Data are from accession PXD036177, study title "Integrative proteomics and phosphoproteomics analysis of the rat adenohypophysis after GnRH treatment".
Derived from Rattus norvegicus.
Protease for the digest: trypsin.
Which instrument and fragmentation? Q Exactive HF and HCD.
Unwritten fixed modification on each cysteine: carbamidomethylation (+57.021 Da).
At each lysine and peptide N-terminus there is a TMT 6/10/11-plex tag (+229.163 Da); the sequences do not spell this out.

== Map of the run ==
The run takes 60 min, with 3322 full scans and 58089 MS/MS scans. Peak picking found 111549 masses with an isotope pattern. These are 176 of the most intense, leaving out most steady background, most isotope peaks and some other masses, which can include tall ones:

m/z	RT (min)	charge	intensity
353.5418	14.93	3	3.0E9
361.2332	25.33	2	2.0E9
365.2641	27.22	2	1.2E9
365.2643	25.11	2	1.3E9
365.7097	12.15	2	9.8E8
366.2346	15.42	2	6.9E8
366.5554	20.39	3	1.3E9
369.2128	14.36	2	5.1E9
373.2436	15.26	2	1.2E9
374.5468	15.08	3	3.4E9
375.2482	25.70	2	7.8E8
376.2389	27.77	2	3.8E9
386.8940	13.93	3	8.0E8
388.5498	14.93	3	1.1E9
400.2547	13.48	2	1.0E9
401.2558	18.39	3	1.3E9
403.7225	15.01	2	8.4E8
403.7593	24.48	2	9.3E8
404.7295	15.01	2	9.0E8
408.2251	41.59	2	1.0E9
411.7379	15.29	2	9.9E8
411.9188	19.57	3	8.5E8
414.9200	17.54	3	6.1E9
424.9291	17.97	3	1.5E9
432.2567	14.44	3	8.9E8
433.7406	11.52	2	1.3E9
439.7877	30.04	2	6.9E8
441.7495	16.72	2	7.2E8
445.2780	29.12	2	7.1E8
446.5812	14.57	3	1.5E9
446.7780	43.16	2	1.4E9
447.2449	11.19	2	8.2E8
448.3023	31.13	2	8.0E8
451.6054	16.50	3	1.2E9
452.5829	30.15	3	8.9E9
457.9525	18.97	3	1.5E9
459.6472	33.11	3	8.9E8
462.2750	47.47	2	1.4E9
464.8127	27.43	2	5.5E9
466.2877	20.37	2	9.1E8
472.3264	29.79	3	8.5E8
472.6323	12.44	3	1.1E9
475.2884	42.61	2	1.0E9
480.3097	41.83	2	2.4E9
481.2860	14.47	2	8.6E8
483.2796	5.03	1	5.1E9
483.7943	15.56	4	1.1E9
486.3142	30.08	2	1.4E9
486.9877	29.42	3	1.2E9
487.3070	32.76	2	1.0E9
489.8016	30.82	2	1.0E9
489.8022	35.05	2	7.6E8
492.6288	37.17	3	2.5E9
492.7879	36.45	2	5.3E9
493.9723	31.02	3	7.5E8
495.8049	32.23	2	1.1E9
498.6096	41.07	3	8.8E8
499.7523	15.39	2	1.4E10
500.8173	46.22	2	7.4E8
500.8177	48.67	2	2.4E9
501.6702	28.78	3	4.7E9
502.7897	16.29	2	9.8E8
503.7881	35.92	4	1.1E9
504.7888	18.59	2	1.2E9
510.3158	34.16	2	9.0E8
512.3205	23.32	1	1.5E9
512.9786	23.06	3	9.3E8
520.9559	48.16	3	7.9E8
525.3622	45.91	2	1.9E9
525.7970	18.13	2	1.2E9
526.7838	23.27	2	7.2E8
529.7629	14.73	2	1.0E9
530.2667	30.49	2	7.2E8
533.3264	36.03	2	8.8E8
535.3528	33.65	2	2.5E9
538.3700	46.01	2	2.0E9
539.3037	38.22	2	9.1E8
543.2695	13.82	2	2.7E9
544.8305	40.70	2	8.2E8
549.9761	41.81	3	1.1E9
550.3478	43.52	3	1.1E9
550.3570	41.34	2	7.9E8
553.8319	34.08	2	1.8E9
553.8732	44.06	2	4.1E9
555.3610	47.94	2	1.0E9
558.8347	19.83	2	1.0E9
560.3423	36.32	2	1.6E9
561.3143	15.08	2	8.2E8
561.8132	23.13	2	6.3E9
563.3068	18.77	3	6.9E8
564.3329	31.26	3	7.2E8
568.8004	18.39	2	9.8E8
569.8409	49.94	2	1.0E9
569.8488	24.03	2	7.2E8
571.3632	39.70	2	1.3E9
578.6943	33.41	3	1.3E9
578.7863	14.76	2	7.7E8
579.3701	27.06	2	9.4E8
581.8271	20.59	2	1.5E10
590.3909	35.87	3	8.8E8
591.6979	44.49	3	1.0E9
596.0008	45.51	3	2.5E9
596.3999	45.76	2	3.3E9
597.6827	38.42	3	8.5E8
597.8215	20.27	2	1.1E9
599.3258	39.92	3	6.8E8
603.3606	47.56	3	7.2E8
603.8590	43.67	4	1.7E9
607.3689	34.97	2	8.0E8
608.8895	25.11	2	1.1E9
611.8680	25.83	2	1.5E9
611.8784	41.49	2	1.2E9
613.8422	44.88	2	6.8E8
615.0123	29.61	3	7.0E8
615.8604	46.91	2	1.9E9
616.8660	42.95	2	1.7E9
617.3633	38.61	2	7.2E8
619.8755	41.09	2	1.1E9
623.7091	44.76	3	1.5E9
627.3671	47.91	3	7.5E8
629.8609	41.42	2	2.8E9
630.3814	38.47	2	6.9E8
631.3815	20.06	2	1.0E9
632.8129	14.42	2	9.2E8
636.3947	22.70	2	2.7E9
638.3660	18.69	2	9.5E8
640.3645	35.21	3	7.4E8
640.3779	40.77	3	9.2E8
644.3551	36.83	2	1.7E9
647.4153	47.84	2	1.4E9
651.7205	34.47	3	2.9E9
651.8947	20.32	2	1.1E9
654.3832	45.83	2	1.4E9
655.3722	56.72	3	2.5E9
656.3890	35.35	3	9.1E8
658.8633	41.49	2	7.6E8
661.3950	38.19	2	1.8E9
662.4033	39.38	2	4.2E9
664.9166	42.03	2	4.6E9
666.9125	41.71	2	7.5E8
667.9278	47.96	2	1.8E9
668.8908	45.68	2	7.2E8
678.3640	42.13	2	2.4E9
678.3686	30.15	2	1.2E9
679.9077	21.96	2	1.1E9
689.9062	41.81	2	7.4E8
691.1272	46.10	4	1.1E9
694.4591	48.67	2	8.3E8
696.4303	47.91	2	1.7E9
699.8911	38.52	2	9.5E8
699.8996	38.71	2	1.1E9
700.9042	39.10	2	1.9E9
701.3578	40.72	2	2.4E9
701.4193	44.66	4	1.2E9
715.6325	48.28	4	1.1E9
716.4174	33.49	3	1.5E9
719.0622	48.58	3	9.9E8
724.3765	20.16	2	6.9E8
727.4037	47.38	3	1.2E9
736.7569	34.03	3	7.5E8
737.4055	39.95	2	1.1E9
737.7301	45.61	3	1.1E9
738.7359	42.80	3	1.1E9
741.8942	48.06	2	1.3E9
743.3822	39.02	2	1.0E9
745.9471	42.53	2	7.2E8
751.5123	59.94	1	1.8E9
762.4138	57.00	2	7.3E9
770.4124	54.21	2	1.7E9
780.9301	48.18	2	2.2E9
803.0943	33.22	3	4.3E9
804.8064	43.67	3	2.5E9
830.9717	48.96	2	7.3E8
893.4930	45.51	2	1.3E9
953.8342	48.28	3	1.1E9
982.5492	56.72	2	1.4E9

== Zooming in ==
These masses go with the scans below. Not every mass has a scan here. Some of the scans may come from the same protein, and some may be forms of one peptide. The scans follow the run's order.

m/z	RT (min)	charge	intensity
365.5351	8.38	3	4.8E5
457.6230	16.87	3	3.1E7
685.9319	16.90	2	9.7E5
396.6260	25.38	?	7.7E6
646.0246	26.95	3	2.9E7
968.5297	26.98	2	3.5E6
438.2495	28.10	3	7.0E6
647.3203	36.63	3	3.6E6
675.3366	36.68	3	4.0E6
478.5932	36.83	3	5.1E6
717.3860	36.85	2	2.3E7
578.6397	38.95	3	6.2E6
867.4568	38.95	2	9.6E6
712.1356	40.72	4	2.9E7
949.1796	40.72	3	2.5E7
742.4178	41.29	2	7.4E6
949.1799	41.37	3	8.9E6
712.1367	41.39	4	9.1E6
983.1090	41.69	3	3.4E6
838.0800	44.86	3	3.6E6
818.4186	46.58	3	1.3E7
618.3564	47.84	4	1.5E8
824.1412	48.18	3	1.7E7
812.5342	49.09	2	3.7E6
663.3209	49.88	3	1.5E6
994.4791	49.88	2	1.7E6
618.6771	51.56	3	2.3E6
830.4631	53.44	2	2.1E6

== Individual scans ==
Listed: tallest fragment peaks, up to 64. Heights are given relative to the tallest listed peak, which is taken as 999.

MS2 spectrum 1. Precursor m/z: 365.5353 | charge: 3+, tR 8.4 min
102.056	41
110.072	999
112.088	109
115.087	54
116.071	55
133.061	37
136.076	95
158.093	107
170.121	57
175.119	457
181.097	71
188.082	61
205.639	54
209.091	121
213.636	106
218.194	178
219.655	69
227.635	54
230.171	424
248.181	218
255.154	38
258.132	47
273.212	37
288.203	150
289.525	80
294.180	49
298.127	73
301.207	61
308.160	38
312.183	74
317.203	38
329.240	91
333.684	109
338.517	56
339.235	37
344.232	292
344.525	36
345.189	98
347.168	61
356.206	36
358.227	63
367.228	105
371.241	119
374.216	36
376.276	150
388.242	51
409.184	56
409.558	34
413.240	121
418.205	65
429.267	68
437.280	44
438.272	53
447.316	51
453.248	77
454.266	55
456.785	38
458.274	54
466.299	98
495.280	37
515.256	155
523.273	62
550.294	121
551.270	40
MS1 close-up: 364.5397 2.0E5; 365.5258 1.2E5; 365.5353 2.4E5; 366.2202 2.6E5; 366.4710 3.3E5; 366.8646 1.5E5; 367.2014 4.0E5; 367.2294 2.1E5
Proposed sequence: VHNPAGDR
Confidence: secure
Labelled peaks: y1 = 175.119 | y3 = 347.168 | y4 = 418.205 | y5 = 515.256 | y5++ = 258.132 | b1 = 329.240 | b2 = 466.299 | y1-NH3 = 158.093 | H immonium = 110.072 | R-NH3 immonium = 112.088 | intact tag = 230.171

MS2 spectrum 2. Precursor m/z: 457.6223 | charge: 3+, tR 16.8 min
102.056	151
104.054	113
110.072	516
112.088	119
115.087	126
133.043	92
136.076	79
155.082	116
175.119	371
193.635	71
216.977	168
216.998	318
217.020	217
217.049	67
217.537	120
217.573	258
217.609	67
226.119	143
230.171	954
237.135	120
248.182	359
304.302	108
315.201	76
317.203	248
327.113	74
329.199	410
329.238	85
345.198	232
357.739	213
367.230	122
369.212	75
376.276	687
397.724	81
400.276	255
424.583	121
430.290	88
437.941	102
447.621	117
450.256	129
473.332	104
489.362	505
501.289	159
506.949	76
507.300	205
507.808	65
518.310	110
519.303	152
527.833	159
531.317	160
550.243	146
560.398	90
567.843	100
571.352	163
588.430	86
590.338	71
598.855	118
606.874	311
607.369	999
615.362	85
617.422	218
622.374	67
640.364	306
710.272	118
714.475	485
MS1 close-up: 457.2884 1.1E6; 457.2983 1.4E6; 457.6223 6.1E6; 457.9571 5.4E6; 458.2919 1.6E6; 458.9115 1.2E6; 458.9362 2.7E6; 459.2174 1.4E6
Proposed sequence: SPSRPGALK
Confidence: secure
Labelled peaks: y1 = 376.276 | y2 = 489.362 | y3 = 560.398 | y4 = 617.422 | y5 = 714.475 | y5++ = 357.739 | y8++ = 527.833 | b1 = 317.203 | b3 = 501.289 | b4++ = 329.199 | b4-NH3 = 640.364 | b5-NH3++ = 369.212 | b6-NH3++ = 397.724 | internal PGA = 226.119 | R-NH3 immonium = 112.088 | intact tag = 230.171

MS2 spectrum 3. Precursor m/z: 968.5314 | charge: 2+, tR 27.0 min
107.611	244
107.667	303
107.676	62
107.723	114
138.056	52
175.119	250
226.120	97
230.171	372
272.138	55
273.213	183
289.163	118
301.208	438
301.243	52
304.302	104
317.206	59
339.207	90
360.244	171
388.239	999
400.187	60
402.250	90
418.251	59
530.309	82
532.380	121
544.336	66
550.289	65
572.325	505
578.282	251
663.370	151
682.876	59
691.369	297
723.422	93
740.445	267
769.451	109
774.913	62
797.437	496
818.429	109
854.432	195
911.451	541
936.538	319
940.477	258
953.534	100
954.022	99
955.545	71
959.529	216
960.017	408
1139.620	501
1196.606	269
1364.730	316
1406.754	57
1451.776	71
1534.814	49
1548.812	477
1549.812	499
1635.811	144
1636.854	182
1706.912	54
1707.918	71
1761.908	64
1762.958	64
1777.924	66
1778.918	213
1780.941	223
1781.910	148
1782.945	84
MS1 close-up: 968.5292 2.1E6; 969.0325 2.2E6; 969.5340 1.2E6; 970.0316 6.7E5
Proposed sequence: ASPSPQPSSQPLQINR
Confidence: secure
Labelled peaks: y1 = 175.119 | y2 = 289.163 | y3 = 402.250 | y4 = 530.309 | y6 = 740.445 | y8 = 955.545 | y10 = 1139.620 | y12 = 1364.730 | y12++ = 682.876 | y13 = 1451.776 | y14 = 1548.812 | y14++ = 774.913 | y15++ = 818.429 | b1 = 301.208 | b2 = 388.239 | b4 = 572.325 | b6 = 797.437 | b10 = 1196.606 | b12 = 1406.754 | b13 = 1534.814 | y2-NH3 = 272.138 | y6-NH3 = 723.422 | a1 = 273.213 | a2 = 360.244 | p-H2O++ = 959.529 | p-NH3++ = 960.017 | internal PQ = 226.120 | internal QPL = 339.207 | internal QPSS = 400.187 | intact tag = 230.171 | y14 isotope = 1549.812

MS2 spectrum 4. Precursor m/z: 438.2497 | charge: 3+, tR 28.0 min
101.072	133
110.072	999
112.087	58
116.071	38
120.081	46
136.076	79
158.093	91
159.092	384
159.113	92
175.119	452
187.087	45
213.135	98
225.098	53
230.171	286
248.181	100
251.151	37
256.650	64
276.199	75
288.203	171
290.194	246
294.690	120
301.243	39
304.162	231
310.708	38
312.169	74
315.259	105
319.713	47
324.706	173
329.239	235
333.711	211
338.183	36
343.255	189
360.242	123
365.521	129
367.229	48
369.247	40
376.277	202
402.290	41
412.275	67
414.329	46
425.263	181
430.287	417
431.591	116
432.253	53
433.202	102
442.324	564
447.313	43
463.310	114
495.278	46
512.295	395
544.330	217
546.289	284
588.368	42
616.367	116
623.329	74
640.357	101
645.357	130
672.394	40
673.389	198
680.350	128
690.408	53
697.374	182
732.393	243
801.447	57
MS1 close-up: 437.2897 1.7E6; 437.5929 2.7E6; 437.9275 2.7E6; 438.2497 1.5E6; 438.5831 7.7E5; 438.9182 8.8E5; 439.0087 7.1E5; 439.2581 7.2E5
Proposed sequence: ISWGQSHLR
Confidence: secure
Labelled peaks: y1 = 175.119 | y2 = 288.203 | y3 = 425.263 | y3++ = 213.135 | y4 = 512.295 | y4++ = 256.650 | y5 = 640.357 | y6 = 697.374 | b1 = 343.255 | b2 = 430.287 | b3 = 616.367 | b4 = 673.389 | b5 = 801.447 | y1-NH3 = 158.093 | y5-NH3 = 623.329 | y5-NH3++ = 312.169 | y6-NH3 = 680.350 | b2-H2O = 412.275 | a1 = 315.259 | a2 = 402.290 | a3 = 588.368 | internal SH = 225.098 | internal HL = 251.151 | internal SHL = 338.183 | Q immonium = 101.072 | H immonium = 110.072 | R-NH3 immonium = 112.087 | W immonium = 159.092 | intact tag = 230.171
Likely interfering peptide: VIHSVLEER (3+), giving y2 = 304.162 | y3 = 433.202 | b2 = 442.324 | y4 = 546.289 | y5 = 645.357 | y6 = 732.393

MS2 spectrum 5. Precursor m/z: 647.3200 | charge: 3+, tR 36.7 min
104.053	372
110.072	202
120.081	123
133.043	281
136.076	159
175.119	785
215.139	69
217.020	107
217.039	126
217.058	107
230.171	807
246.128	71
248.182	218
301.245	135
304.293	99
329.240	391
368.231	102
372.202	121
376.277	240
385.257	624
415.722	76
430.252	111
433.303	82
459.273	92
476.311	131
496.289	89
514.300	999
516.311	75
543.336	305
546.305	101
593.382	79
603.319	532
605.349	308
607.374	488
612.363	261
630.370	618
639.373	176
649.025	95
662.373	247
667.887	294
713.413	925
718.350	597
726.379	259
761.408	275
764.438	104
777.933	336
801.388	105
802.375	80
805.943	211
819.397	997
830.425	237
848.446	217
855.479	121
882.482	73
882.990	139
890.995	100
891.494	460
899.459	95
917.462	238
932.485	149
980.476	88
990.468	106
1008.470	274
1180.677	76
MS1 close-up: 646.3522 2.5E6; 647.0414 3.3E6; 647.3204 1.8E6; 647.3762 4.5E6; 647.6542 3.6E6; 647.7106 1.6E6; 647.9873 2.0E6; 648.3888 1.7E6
Proposed sequence: EAISMSCITN[Deamidated]GSGINR
Confidence: secure
Labelled peaks: y1 = 175.119 | y4 = 459.273 | y5 = 546.305 | y6 = 603.319 | y7 = 718.350 | y8 = 819.397 | y9 = 932.485 | b2 = 430.252 | b3 = 543.336 | b4 = 630.370 | b5 = 761.408 | b6 = 848.446 | b7 = 1008.470 | y8-H2O = 801.388 | y8-NH3 = 802.375 | b4-H2O = 612.363 | b6-H2O = 830.425 | b7-H2O = 990.468 | a7 = 980.476 | M immonium = 104.053 | C(cam) immonium = 133.043 | intact tag = 230.171

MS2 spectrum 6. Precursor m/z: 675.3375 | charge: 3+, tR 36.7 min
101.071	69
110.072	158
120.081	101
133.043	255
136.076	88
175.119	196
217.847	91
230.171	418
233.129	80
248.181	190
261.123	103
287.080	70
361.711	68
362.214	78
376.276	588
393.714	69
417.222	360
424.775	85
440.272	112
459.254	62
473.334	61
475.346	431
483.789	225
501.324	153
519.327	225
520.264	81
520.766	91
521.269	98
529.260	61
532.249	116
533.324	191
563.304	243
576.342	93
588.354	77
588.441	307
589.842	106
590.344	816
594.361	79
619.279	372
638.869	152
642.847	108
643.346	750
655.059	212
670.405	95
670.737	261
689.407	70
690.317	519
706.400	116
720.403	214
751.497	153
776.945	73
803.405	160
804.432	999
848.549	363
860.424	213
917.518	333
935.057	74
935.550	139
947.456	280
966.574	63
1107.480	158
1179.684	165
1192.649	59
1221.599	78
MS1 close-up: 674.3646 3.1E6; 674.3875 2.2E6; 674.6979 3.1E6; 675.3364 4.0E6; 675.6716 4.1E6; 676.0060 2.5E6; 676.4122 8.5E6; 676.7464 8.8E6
Proposed sequence: ASLSTDICSGLASDGGGAR
Confidence: secure
Labelled peaks: y1 = 175.119 | y5 = 417.222 | y6 = 532.249 | y7 = 619.279 | y8 = 690.317 | y9 = 803.405 | y10 = 860.424 | y11 = 947.456 | y12 = 1107.480 | b3 = 501.324 | b4 = 588.354 | b5 = 689.407 | b6 = 804.432 | b7 = 917.518 | b10 = 1221.599 | a3 = 473.334 | C(cam) immonium = 133.043 | intact tag = 230.171

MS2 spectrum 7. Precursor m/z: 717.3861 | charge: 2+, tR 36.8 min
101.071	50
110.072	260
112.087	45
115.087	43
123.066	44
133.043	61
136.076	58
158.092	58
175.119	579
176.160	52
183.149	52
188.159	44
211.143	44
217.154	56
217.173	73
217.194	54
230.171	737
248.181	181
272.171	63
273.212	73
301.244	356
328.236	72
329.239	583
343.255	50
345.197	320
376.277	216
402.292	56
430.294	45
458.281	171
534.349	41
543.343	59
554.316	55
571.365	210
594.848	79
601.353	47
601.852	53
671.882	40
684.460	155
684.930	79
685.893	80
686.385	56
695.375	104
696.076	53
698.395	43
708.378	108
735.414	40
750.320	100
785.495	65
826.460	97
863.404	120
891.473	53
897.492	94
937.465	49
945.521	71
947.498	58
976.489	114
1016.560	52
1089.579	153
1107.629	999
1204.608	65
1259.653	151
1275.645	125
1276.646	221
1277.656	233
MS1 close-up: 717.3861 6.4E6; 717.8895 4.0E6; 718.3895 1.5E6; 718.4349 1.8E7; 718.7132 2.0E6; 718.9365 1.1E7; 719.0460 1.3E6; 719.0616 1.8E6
Proposed sequence: DLLLTCAQDR
Confidence: secure
Labelled peaks: y1 = 175.119 | y6 = 750.320 | y7 = 863.404 | y8 = 976.489 | y9 = 1089.579 | b1 = 345.197 | b2 = 458.281 | b3 = 571.365 | b5 = 785.495 | b6 = 945.521 | b7 = 1016.560 | b9 = 1259.653 | y1-NH3 = 158.092 | p-H2O++ = 708.378 | Q immonium = 101.071 | R-NH3 immonium = 112.087 | C(cam) immonium = 133.043 | intact tag = 230.171

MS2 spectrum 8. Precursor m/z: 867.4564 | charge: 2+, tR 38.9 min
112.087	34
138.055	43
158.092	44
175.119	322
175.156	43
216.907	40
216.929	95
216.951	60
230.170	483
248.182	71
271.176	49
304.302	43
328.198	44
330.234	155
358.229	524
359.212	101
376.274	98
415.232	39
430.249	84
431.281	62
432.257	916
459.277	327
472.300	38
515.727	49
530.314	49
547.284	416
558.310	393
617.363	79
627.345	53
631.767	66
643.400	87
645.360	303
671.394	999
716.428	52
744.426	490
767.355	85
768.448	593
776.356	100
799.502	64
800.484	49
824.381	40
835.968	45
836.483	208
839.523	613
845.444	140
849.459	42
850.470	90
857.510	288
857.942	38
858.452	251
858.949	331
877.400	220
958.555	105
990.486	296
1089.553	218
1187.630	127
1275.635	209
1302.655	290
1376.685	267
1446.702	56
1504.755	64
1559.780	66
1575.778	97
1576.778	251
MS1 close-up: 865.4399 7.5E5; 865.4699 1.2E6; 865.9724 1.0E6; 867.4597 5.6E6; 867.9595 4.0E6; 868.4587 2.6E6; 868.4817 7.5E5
Proposed sequence: QTWVITGGDDSGIR
Confidence: secure
Labelled peaks: y1 = 175.119 | y4 = 432.257 | y5 = 547.284 | y8 = 776.356 | y9 = 877.400 | y10 = 990.486 | y11 = 1089.553 | y12 = 1275.635 | y13 = 1376.685 | b1 = 358.229 | b2 = 459.277 | b3 = 645.360 | b4 = 744.426 | b5 = 857.510 | b6 = 958.555 | b9 = 1187.630 | b10 = 1302.655 | b12 = 1446.702 | b13 = 1559.780 | y1-NH3 = 158.092 | y2-NH3 = 271.176 | y3-NH3 = 328.198 | y4-NH3 = 415.232 | b3-H2O = 627.345 | a1 = 330.234 | a2 = 431.281 | a3 = 617.363 | a4 = 716.428 | p-H2O++ = 858.452 | p-NH3++ = 858.949 | R-NH3 immonium = 112.087 | intact tag = 230.170

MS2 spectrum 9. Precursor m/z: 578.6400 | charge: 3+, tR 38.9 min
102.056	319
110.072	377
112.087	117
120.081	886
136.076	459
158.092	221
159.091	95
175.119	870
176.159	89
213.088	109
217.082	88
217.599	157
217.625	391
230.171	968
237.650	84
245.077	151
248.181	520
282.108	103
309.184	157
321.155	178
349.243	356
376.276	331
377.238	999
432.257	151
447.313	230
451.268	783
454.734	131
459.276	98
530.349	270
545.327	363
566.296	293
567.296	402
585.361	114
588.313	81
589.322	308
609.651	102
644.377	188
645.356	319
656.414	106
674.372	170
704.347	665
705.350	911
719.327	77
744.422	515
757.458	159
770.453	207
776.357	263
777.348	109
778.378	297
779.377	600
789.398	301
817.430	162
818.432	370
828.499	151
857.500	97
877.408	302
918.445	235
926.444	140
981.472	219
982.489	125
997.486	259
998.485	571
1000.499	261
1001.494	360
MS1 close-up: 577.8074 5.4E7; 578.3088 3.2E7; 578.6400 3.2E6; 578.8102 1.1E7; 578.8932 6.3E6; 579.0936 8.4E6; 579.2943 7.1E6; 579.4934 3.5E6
The same neutral mass as scan 8, at another charge and at about the same time. Shared peaks include scan 8's b2, b3, b4, b5, y1, y4, y8 and y9.
Proposed sequence: QTWVITGGDDSGIR
Confidence: secure
Labelled peaks: y1 = 175.119 | y4 = 432.257 | y7 = 719.327 | y8 = 776.357 | y9 = 877.408 | b2 = 459.276 | b3 = 645.356 | b4 = 744.422 | b5 = 857.500 | y1-NH3 = 158.092 | R-NH3 immonium = 112.087 | W immonium = 159.091 | intact tag = 230.171
Likely interfering peptide: FPDDLYR (2+), giving y3 = 451.268 | y4 = 566.296 | b3 = 589.322 | b4 = 704.347 | y6 = 778.378 | b5 = 817.430

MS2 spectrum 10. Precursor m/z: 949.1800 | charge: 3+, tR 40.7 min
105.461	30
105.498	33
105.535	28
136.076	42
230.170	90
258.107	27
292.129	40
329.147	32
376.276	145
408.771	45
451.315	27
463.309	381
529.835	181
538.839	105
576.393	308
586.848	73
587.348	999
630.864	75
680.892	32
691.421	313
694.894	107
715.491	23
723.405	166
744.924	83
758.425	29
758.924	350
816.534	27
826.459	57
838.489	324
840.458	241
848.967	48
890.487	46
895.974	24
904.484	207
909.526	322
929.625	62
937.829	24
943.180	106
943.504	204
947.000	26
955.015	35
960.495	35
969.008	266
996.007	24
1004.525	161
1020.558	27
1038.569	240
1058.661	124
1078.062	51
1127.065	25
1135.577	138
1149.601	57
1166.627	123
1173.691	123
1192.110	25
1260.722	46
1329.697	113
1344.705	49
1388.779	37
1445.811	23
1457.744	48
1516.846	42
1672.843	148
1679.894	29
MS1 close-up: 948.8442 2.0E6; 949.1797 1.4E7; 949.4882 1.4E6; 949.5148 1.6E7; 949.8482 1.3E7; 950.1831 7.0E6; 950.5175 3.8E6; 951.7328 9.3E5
Proposed sequence: KQTIEN[Deamidated]SQGAYQEAFDISK
Confidence: secure
Labelled peaks: y1 = 376.276 | y2 = 463.309 | y3 = 576.393 | y4 = 691.421 | y5 = 838.489 | y6 = 909.526 | y7 = 1038.569 | y8 = 1166.627 | y9 = 1329.697 | y11 = 1457.744 | y13 = 1672.843 | b2 = 715.491 | b3 = 816.534 | b3++ = 408.771 | b4 = 929.625 | b5 = 1058.661 | b5++ = 529.835 | b6 = 1173.691 | b6++ = 587.348 | b7 = 1260.722 | b7++ = 630.864 | b8 = 1388.779 | b8++ = 694.894 | b9 = 1445.811 | b9++ = 723.405 | b10 = 1516.846 | b10++ = 758.924 | b11 = 1679.894 | b11++ = 840.458 | b12++ = 904.484 | b13++ = 969.008 | b14++ = 1004.525 | b15++ = 1078.062 | b16++ = 1135.577 | b17++ = 1192.110 | y7-H2O = 1020.558 | y8-NH3 = 1149.601 | b12-NH3++ = 895.974 | b13-NH3++ = 960.495 | b14-NH3++ = 996.007 | b16-NH3++ = 1127.065 | p-H2O+++ = 943.180 | p-NH3+++ = 943.504 | internal QE = 258.107 | internal YQ = 292.129 | internal QEA = 329.147 | Y immonium = 136.076 | intact tag = 230.170

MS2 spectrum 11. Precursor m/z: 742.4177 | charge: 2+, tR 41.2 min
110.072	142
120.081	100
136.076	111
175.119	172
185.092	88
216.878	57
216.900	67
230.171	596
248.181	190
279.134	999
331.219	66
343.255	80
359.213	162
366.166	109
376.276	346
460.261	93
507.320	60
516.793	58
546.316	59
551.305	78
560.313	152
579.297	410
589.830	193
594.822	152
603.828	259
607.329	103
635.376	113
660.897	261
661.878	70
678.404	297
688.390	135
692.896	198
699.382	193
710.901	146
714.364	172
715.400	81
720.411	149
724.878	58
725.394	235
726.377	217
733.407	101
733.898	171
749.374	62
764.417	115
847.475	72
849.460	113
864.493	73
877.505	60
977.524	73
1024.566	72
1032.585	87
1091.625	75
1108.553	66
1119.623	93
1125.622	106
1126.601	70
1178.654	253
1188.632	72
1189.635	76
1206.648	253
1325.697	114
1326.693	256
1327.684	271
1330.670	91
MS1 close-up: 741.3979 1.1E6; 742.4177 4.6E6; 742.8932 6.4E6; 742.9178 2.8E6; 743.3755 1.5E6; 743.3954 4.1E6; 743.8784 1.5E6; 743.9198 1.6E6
Proposed sequence: ETFIEQMK
Confidence: secure
Labelled peaks: y1 = 376.276 | y2 = 507.320 | y3 = 635.376 | y4 = 764.417 | y5 = 877.505 | y6 = 1024.566 | y7 = 1125.622 | b1 = 359.213 | b2 = 460.261 | b3 = 607.329 | b4 = 720.411 | b5 = 849.460 | b6 = 977.524 | b7 = 1108.553 | a1 = 331.219 | p-H2O++ = 733.407 | p-NH3++ = 733.898 | F immonium = 120.081 | intact tag = 230.171

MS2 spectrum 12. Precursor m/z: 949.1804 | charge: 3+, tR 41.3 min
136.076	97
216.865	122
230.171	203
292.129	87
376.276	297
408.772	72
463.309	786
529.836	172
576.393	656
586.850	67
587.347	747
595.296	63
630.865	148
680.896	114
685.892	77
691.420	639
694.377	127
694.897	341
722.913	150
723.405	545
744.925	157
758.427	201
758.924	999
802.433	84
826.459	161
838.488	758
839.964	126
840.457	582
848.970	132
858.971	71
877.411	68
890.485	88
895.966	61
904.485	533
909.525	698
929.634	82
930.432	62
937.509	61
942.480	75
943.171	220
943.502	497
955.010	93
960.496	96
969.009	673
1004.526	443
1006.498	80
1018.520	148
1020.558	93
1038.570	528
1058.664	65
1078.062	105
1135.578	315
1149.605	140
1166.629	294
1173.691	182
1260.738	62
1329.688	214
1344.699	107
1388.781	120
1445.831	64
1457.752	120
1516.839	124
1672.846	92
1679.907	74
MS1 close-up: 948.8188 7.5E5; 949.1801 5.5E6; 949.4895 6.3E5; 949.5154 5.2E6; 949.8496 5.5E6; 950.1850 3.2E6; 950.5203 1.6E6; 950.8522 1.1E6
The same precursor as scan 10. Shared peaks include scan 10's y4, y5, y6, y7, y8, y9, y11 and y13.
Proposed sequence: KQTIEN[Deamidated]SQGAYQEAFDISK
Confidence: secure
Labelled peaks: y1 = 376.276 | y2 = 463.309 | y3 = 576.393 | y4 = 691.420 | y5 = 838.488 | y6 = 909.525 | y7 = 1038.570 | y8 = 1166.629 | y9 = 1329.688 | y11 = 1457.752 | y13 = 1672.846 | b3++ = 408.772 | b5 = 1058.664 | b5++ = 529.836 | b6 = 1173.691 | b6++ = 587.347 | b7++ = 630.865 | b8 = 1388.781 | b8++ = 694.897 | b9++ = 723.405 | b10 = 1516.839 | b10++ = 758.924 | b11 = 1679.907 | b11++ = 840.457 | b12++ = 904.485 | b13++ = 969.009 | b14++ = 1004.526 | b15++ = 1078.062 | b16++ = 1135.578 | y7-H2O = 1020.558 | y8-NH3 = 1149.605 | y16-H2O++ = 1006.498 | b8-H2O++ = 685.892 | b12-NH3++ = 895.966 | b13-NH3++ = 960.496 | p-H2O+++ = 943.171 | p-NH3+++ = 943.502 | internal YQ = 292.129 | Y immonium = 136.076 | intact tag = 230.171

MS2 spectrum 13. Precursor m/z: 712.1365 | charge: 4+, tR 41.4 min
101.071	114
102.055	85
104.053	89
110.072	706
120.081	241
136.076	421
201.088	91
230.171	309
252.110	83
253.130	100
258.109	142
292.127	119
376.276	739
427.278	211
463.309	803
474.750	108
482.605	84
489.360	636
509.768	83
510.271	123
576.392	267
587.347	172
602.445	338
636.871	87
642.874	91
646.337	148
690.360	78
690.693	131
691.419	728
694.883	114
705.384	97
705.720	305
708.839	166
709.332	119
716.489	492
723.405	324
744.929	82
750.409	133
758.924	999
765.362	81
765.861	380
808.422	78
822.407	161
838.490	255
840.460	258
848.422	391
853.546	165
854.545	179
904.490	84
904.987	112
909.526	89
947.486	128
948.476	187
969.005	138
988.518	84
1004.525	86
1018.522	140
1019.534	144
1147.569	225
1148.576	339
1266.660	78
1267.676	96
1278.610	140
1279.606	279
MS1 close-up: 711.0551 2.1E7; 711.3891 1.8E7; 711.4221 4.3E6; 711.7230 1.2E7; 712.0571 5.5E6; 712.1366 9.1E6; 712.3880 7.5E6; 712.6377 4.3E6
The same neutral mass as scan 10, in a different charge state. Shared peaks include that scan's b13++, b14++, y1, y2, y3, y4, y5 and y6.
Proposed sequence: KQTIEN[Deamidated]SQGAYQEAFDISK
Confidence: probable
Lower-ranked matches: KQ[Deamidated]TIENSQGAYQEAFDISK (outside chance)
Labelled peaks, taking the likeliest candidate: y1 = 376.276 | y2 = 463.309 | y3 = 576.392 | y4 = 691.419 | y5 = 838.490 | y6 = 909.526 | b6++ = 587.347 | b9++ = 723.405 | b10++ = 758.924 | b11++ = 840.460 | b12++ = 904.490 | b13++ = 969.005 | b14++ = 1004.525 | b10-NH3++ = 750.409 | internal EA = 201.088 | internal QE = 258.109 | internal YQ = 292.127 | Q immonium = 101.071 | E immonium = 102.055 | F immonium = 120.081 | Y immonium = 136.076 | intact tag = 230.171 | b12++ isotope = 904.987

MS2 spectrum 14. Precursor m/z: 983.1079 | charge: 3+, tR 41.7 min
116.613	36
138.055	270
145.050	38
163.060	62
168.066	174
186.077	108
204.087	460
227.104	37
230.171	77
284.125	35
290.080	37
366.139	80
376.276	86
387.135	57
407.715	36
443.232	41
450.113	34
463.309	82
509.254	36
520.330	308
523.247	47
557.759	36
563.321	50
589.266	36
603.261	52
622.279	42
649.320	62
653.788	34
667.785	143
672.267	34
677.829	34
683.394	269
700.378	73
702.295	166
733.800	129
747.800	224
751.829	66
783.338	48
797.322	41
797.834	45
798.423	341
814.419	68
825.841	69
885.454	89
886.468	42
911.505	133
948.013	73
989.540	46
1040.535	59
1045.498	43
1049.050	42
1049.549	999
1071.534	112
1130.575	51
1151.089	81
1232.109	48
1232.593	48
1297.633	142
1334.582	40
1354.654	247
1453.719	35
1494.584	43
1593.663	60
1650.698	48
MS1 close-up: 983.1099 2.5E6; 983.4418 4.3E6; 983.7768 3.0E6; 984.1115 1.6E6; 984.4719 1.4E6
Proposed sequence: WFHNACCECVGPECIDYGSK
Confidence: secure
Labelled peaks: y1 = 376.276 | y2 = 463.309 | y3 = 520.330 | y4 = 683.394 | y5 = 798.423 | y6 = 911.505 | y7 = 1071.534 | y9 = 1297.633 | y9++ = 649.320 | y10 = 1354.654 | y10++ = 677.829 | y11 = 1453.719 | b2 = 563.321 | b3 = 700.378 | b4 = 814.419 | b4++ = 407.715 | b5 = 885.454 | b5++ = 443.232 | b6 = 1045.498 | b6++ = 523.247 | b7++ = 603.261 | b8++ = 667.785 | b9 = 1494.584 | b9++ = 747.800 | b10 = 1593.663 | b11 = 1650.698 | b11++ = 825.841 | internal PE = 227.104 | internal GPE = 284.125 | internal CE = 290.080 | internal PEC = 387.135 | internal CCE = 450.113 | intact tag = 230.171

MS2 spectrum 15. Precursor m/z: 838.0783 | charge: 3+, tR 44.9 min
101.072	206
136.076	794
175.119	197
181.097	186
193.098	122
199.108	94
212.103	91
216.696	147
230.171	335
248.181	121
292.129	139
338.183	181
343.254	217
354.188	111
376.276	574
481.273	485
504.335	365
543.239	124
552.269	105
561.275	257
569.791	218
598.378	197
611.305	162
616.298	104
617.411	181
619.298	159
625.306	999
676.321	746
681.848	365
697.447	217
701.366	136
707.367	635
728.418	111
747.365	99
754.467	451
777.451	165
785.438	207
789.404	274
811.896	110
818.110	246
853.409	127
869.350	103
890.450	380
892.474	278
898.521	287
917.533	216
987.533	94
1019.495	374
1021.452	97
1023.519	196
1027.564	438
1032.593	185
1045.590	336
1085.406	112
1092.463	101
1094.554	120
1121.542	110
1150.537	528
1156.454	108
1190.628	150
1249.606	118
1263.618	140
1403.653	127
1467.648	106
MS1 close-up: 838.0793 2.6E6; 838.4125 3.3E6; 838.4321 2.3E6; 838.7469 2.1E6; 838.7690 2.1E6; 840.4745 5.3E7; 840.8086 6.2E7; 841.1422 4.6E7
Proposed sequence: NHPEPSTEQIMETLGGNLCR
Confidence: secure
Labelled peaks: y1 = 175.119 | y5 = 619.298 | y6 = 676.321 | y7 = 789.404 | y8 = 890.450 | y9 = 1019.495 | y10 = 1150.537 | y11 = 1263.618 | b2 = 481.273 | b4 = 707.367 | b4++ = 354.188 | b8 = 1121.542 | b8++ = 561.275 | b9 = 1249.606 | b9++ = 625.306 | b10++ = 681.848 | b11++ = 747.365 | b12++ = 811.896 | b8-H2O++ = 552.269 | b9-H2O++ = 616.298 | b13-H2O++ = 853.409 | internal PSTEQ = 543.239 | Q immonium = 101.072 | intact tag = 230.171
Likely interfering peptide: IQEQGIEYQTAMDCLQK (3+), giving y1 = 376.276 | y2 = 504.335 | b4 = 728.418 | y4 = 777.451 | b5 = 785.438 | y5 = 892.474 | b6 = 898.521 | y6 = 1023.519 | b7 = 1027.564 | y7 = 1094.554 | b8 = 1190.628

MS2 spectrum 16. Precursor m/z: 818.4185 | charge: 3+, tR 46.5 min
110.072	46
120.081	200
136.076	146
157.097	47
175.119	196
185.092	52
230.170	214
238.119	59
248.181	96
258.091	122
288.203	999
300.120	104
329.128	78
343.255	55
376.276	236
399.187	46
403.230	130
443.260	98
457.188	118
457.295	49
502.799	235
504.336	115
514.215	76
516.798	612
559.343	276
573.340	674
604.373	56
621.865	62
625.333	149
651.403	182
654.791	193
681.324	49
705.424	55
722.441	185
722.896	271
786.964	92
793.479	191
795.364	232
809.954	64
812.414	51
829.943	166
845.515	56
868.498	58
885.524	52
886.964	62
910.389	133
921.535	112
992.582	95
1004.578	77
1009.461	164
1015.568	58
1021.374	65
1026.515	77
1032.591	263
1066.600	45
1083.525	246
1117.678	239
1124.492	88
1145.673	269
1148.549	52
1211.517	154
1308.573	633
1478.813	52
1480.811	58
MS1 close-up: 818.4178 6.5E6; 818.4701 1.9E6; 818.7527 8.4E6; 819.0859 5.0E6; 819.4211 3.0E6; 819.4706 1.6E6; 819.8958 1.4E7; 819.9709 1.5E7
Proposed sequence: GRPITMFIPSDVDNYDDIR
Confidence: secure
Labelled peaks: y1 = 175.119 | y2 = 288.203 | y3 = 403.230 | y5 = 681.324 | y6 = 795.364 | y7 = 910.389 | y8 = 1009.461 | y9 = 1124.492 | y10 = 1211.517 | y11 = 1308.573 | y11++ = 654.791 | b6 = 885.524 | b6++ = 443.260 | b7 = 1032.591 | b7++ = 516.798 | b8 = 1145.673 | b8++ = 573.340 | b9++ = 621.865 | b11++ = 722.896 | b13++ = 829.943 | b14++ = 886.964 | b17++ = 1083.525 | b6-NH3 = 868.498 | b7-NH3 = 1015.568 | a8 = 1117.678 | p-H2O+++ = 812.414 | internal PS-CO = 157.097 | internal PS = 185.092 | internal PSD = 300.120 | internal PSDV = 399.187 | internal PSDVD = 514.215 | F immonium = 120.081 | Y immonium = 136.076 | intact tag = 230.170

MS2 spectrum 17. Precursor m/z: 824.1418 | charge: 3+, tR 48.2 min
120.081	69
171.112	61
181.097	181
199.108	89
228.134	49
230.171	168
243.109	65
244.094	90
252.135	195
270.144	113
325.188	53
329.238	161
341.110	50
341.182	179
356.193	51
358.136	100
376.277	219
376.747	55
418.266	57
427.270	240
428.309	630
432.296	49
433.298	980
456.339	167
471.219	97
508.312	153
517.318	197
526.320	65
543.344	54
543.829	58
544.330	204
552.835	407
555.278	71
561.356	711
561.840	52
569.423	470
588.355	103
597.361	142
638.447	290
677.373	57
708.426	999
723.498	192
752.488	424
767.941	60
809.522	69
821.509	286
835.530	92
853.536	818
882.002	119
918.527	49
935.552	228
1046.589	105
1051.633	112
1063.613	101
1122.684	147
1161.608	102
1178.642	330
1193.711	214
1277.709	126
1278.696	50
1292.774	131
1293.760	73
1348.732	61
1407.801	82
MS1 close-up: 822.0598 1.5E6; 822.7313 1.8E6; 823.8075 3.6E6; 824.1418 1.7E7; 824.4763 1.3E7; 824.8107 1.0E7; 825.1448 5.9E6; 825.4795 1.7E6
Proposed sequence: VVPINTPTAAVDQNLFQGK
Confidence: secure
Labelled peaks: y1 = 376.277 | y2 = 433.298 | y3 = 561.356 | y4 = 708.426 | y5 = 821.509 | y6 = 935.552 | y7 = 1063.613 | y8 = 1178.642 | y9 = 1277.709 | y10 = 1348.732 | b1 = 329.238 | b2 = 428.309 | b4 = 638.447 | b5 = 752.488 | b6 = 853.536 | b8 = 1051.633 | b9 = 1122.684 | b10 = 1193.711 | b11 = 1292.774 | b12 = 1407.801 | y3-H2O = 543.344 | y3-NH3 = 544.330 | y6-NH3 = 918.527 | y7-NH3 = 1046.589 | y8-NH3 = 1161.608 | b6-H2O = 835.530 | internal AV = 171.112 | internal TP-H2O = 181.097 | internal TP = 199.108 | internal IN = 228.134 | internal QN = 243.109 | internal DQ = 244.094 | internal PTA-H2O = 252.135 | internal PTA = 270.144 | internal PIN = 325.188 | internal PTAA = 341.182 | internal QNL = 356.193 | internal DQN = 358.136 | internal DQNL = 471.219 | internal PTAAVD = 555.278 | F immonium = 120.081 | intact tag = 230.171

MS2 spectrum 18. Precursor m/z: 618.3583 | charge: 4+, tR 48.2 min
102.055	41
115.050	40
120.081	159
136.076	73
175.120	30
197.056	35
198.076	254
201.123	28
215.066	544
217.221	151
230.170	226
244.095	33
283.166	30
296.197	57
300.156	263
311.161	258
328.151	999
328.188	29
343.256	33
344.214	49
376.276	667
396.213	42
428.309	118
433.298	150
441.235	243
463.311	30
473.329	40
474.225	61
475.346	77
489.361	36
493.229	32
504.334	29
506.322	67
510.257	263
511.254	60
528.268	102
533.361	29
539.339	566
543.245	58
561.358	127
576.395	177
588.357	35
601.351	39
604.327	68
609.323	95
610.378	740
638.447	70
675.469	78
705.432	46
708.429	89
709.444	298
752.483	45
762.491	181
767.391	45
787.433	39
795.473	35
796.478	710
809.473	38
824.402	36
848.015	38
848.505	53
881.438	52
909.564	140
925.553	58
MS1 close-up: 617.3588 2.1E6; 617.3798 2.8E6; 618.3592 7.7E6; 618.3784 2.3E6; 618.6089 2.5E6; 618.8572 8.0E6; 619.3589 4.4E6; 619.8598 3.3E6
Same neutral mass as scan 17, at another charge and at about the same time. Shared peaks include that scan's b2, b4, b5, y1, y2, y3 and y4.
Proposed sequence: VVPINTPTAAVDQNLFQGK
Confidence: probable
Labelled peaks: y1 = 376.276 | y2 = 433.298 | y3 = 561.358 | y4 = 708.429 | b2 = 428.309 | b4 = 638.447 | b5 = 752.483 | F immonium = 120.081 | intact tag = 230.170

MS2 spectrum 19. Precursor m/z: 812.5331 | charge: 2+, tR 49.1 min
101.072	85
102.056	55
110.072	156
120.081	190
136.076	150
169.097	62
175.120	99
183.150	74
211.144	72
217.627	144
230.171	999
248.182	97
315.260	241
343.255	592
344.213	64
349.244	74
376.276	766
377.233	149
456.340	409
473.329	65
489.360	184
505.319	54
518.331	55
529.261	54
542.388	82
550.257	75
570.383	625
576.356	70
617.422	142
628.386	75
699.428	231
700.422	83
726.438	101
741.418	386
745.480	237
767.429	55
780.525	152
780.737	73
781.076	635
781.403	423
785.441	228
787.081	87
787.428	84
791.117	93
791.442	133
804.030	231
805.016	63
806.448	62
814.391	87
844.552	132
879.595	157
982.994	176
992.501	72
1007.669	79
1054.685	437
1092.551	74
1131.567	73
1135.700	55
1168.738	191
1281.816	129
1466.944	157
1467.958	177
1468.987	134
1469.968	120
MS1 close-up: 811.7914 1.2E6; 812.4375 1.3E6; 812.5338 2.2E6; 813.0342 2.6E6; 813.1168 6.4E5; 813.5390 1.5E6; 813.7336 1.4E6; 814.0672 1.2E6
Proposed sequence: LLNPLVQQLK
Confidence: secure
Labelled peaks: y1 = 376.276 | y2 = 489.360 | y3 = 617.422 | y4 = 745.480 | y5 = 844.552 | y7 = 1054.685 | y8 = 1168.738 | y9 = 1281.816 | b1 = 343.255 | b2 = 456.340 | b3 = 570.383 | b5 = 780.525 | b6 = 879.595 | b8 = 1135.700 | y8-NH3++ = 576.356 | a1 = 315.260 | a3 = 542.388 | p-NH3++ = 804.030 | internal PL-CO = 183.150 | internal PL = 211.144 | Q immonium = 101.072 | intact tag = 230.171

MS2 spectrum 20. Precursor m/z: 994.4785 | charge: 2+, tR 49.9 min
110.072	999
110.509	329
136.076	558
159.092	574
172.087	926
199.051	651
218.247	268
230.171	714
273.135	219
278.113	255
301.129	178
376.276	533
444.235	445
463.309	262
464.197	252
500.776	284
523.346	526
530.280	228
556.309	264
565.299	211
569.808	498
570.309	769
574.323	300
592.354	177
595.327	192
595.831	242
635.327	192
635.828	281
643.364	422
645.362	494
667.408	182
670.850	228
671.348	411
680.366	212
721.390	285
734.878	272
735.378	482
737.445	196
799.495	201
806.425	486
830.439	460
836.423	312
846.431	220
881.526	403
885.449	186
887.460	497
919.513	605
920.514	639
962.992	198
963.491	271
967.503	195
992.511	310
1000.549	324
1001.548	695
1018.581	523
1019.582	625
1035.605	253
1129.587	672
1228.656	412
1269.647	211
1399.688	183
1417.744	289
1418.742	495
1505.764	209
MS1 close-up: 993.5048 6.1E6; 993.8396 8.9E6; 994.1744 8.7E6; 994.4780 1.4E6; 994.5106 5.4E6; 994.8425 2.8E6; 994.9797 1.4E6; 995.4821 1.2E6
Proposed sequence: CALAGQGLEVYNWYD
Confidence: secure
Labelled peaks: b3 = 574.323 | b4 = 645.362 | b6 = 830.439 | b7 = 887.460 | b8 = 1000.549 | b9 = 1129.587 | b10 = 1228.656 | b12 = 1505.764 | b3-H2O = 556.309 | Y immonium = 136.076 | W immonium = 159.092 | intact tag = 230.171

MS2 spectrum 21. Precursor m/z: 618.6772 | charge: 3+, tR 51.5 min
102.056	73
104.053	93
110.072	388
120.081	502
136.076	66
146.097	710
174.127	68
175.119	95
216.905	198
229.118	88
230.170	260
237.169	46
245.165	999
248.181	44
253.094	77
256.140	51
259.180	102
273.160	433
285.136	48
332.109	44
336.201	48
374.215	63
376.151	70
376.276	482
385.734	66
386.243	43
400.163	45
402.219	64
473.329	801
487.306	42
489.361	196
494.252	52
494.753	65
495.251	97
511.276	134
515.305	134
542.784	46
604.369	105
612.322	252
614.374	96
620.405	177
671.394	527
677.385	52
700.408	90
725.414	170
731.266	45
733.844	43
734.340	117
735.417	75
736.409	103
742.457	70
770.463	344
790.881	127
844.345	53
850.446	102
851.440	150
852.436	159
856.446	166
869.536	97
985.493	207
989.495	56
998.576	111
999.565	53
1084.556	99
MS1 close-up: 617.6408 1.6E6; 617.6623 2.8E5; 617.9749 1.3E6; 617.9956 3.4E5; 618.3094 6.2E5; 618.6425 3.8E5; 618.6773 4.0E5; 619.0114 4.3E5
Proposed sequence: GDLVGVVEMLTHQAR
Confidence: secure
Labelled peaks: y1 = 175.119 | y3 = 374.215 | y4 = 511.276 | y4++ = 256.140 | y5 = 612.322 | y6 = 725.414 | y7 = 856.446 | y8 = 985.493 | y9 = 1084.556 | y9++ = 542.784 | b2 = 402.219 | b3 = 515.305 | b4 = 614.374 | b5 = 671.394 | b6 = 770.463 | b7 = 869.536 | b8 = 998.576 | y4-NH3 = 494.252 | a3 = 487.306 | E immonium = 102.056 | M immonium = 104.053 | H immonium = 110.072 | intact tag = 230.170

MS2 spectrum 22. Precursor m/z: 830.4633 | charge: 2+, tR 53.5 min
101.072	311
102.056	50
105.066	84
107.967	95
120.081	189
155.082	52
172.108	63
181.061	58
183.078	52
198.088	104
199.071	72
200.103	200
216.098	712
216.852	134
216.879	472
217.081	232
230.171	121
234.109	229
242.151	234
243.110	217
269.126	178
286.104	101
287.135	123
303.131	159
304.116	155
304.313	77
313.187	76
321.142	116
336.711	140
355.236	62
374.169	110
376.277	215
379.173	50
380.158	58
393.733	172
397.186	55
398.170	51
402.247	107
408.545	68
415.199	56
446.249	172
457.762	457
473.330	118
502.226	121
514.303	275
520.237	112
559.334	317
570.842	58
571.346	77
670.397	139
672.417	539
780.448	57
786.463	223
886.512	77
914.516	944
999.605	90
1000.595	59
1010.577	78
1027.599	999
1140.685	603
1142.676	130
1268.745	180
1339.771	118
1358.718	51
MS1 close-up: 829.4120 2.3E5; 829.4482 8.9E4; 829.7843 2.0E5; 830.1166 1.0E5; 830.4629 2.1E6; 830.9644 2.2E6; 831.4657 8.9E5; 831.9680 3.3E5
Proposed sequence: TDLLNQLIQASQS
Confidence: secure
Labelled peaks: y2 = 234.109 | y3 = 321.142 | y5 = 520.237 | b2 = 446.249 | b3 = 559.334 | b4 = 672.417 | b5 = 786.463 | b6 = 914.516 | b7 = 1027.599 | b8 = 1140.685 | b9 = 1268.745 | b10 = 1339.771 | y2-H2O = 216.098 | y2-NH3 = 217.081 | y3-H2O = 303.131 | y3-NH3 = 304.116 | y4-H2O = 374.169 | y5-H2O = 502.226 | b7-NH3 = 1010.577 | a7 = 999.605 | internal QA-CO = 172.108 | internal QA = 200.103 | internal QL = 242.151 | internal NQ = 243.110 | internal QAS-H2O = 269.126 | internal QAS = 287.135 | internal IQA = 313.187 | internal QLI = 355.236 | Q immonium = 101.072 | intact tag = 230.171

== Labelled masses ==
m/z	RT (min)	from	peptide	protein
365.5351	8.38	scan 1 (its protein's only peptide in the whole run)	VHNPAGDR	Tes (rests on one peptide)
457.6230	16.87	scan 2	SPSRPGALK	Wdr6
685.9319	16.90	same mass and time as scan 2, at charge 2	SPSRPGALK	Wdr6
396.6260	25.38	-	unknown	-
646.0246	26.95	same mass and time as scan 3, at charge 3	ASPSPQPSSQPLQINR	Eml4
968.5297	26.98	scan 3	ASPSPQPSSQPLQINR	Eml4
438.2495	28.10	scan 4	ISWGQSHLR	Wdr6
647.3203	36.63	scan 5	EAISMSCITN[Deamidated]GSGINR	Eml4
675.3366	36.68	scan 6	ASLSTDICSGLASDGGGAR	Wnk2
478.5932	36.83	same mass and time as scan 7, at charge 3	DLLLTCAQDR	Eml4
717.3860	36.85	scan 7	DLLLTCAQDR	Eml4
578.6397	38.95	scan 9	QTWVITGGDDSGIR	Wdr6
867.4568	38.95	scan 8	QTWVITGGDDSGIR	Wdr6
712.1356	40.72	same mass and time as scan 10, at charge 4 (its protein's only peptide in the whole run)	KQTIEN[Deamidated]SQGAYQEAFDISK	Ywhaq (rests on one peptide)
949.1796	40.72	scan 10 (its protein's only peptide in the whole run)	KQTIEN[Deamidated]SQGAYQEAFDISK	Ywhaq (rests on one peptide)
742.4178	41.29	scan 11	ETFIEQMK	Wnk2
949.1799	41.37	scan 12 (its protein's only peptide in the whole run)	KQTIEN[Deamidated]SQGAYQEAFDISK	Ywhaq (rests on one peptide)
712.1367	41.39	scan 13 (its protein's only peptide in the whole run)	KQTIEN[Deamidated]SQGAYQEAFDISK (site uncertain)	Ywhaq (rests on one peptide)
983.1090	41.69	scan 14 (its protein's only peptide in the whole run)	WFHNACCECVGPECIDYGSK	Twsg1 (rests on one peptide)
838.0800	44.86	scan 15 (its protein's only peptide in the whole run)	NHPEPSTEQIMETLGGNLCR	Aox3 (rests on one peptide)
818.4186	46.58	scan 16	GRPITMFIPSDVDNYDDIR	Eml4
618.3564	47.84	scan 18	VVPINTPTAAVDQNLFQGK	Wdr6
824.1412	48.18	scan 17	VVPINTPTAAVDQNLFQGK	Wdr6
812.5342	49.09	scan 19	LLNPLVQQLK	Wnk2
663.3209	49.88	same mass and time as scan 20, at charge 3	CALAGQGLEVYNWYD	Wdr6
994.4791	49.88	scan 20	CALAGQGLEVYNWYD	Wdr6
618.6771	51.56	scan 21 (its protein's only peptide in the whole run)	GDLVGVVEMLTHQAR	Pnpla7 (rests on one peptide)
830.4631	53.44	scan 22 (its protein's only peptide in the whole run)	TDLLNQLIQASQS	Ripk1 (rests on one peptide)

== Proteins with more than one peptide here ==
- Scans 2, 4, 8, 9, 17, 18 and 20: 5 peptides of tRNA (34-2'-O)-methyltransferase regulator WDR6 (Wdr6, Q5XFW6). These scans cover residues 97-105, 310-323, 344-352, 419-437 and 1111-1125 of its 1125 residues.
- Scans 3, 5, 7 and 16: 4 peptides of Echinoderm microtubule-associated protein-like 4 (Eml4, A0A8I6A8G5). These scans cover residues 76-91, 143-158, 233-251 and 605-614 of its 968 residues.
- Scans 6, 11 and 19: 3 peptides of non-specific serine/threonine protein kinase (Wnk2, A0A0G2KAS8). These scans cover residues 1196-1203, 1908-1917 and 1960-1978 of its 2153 residues.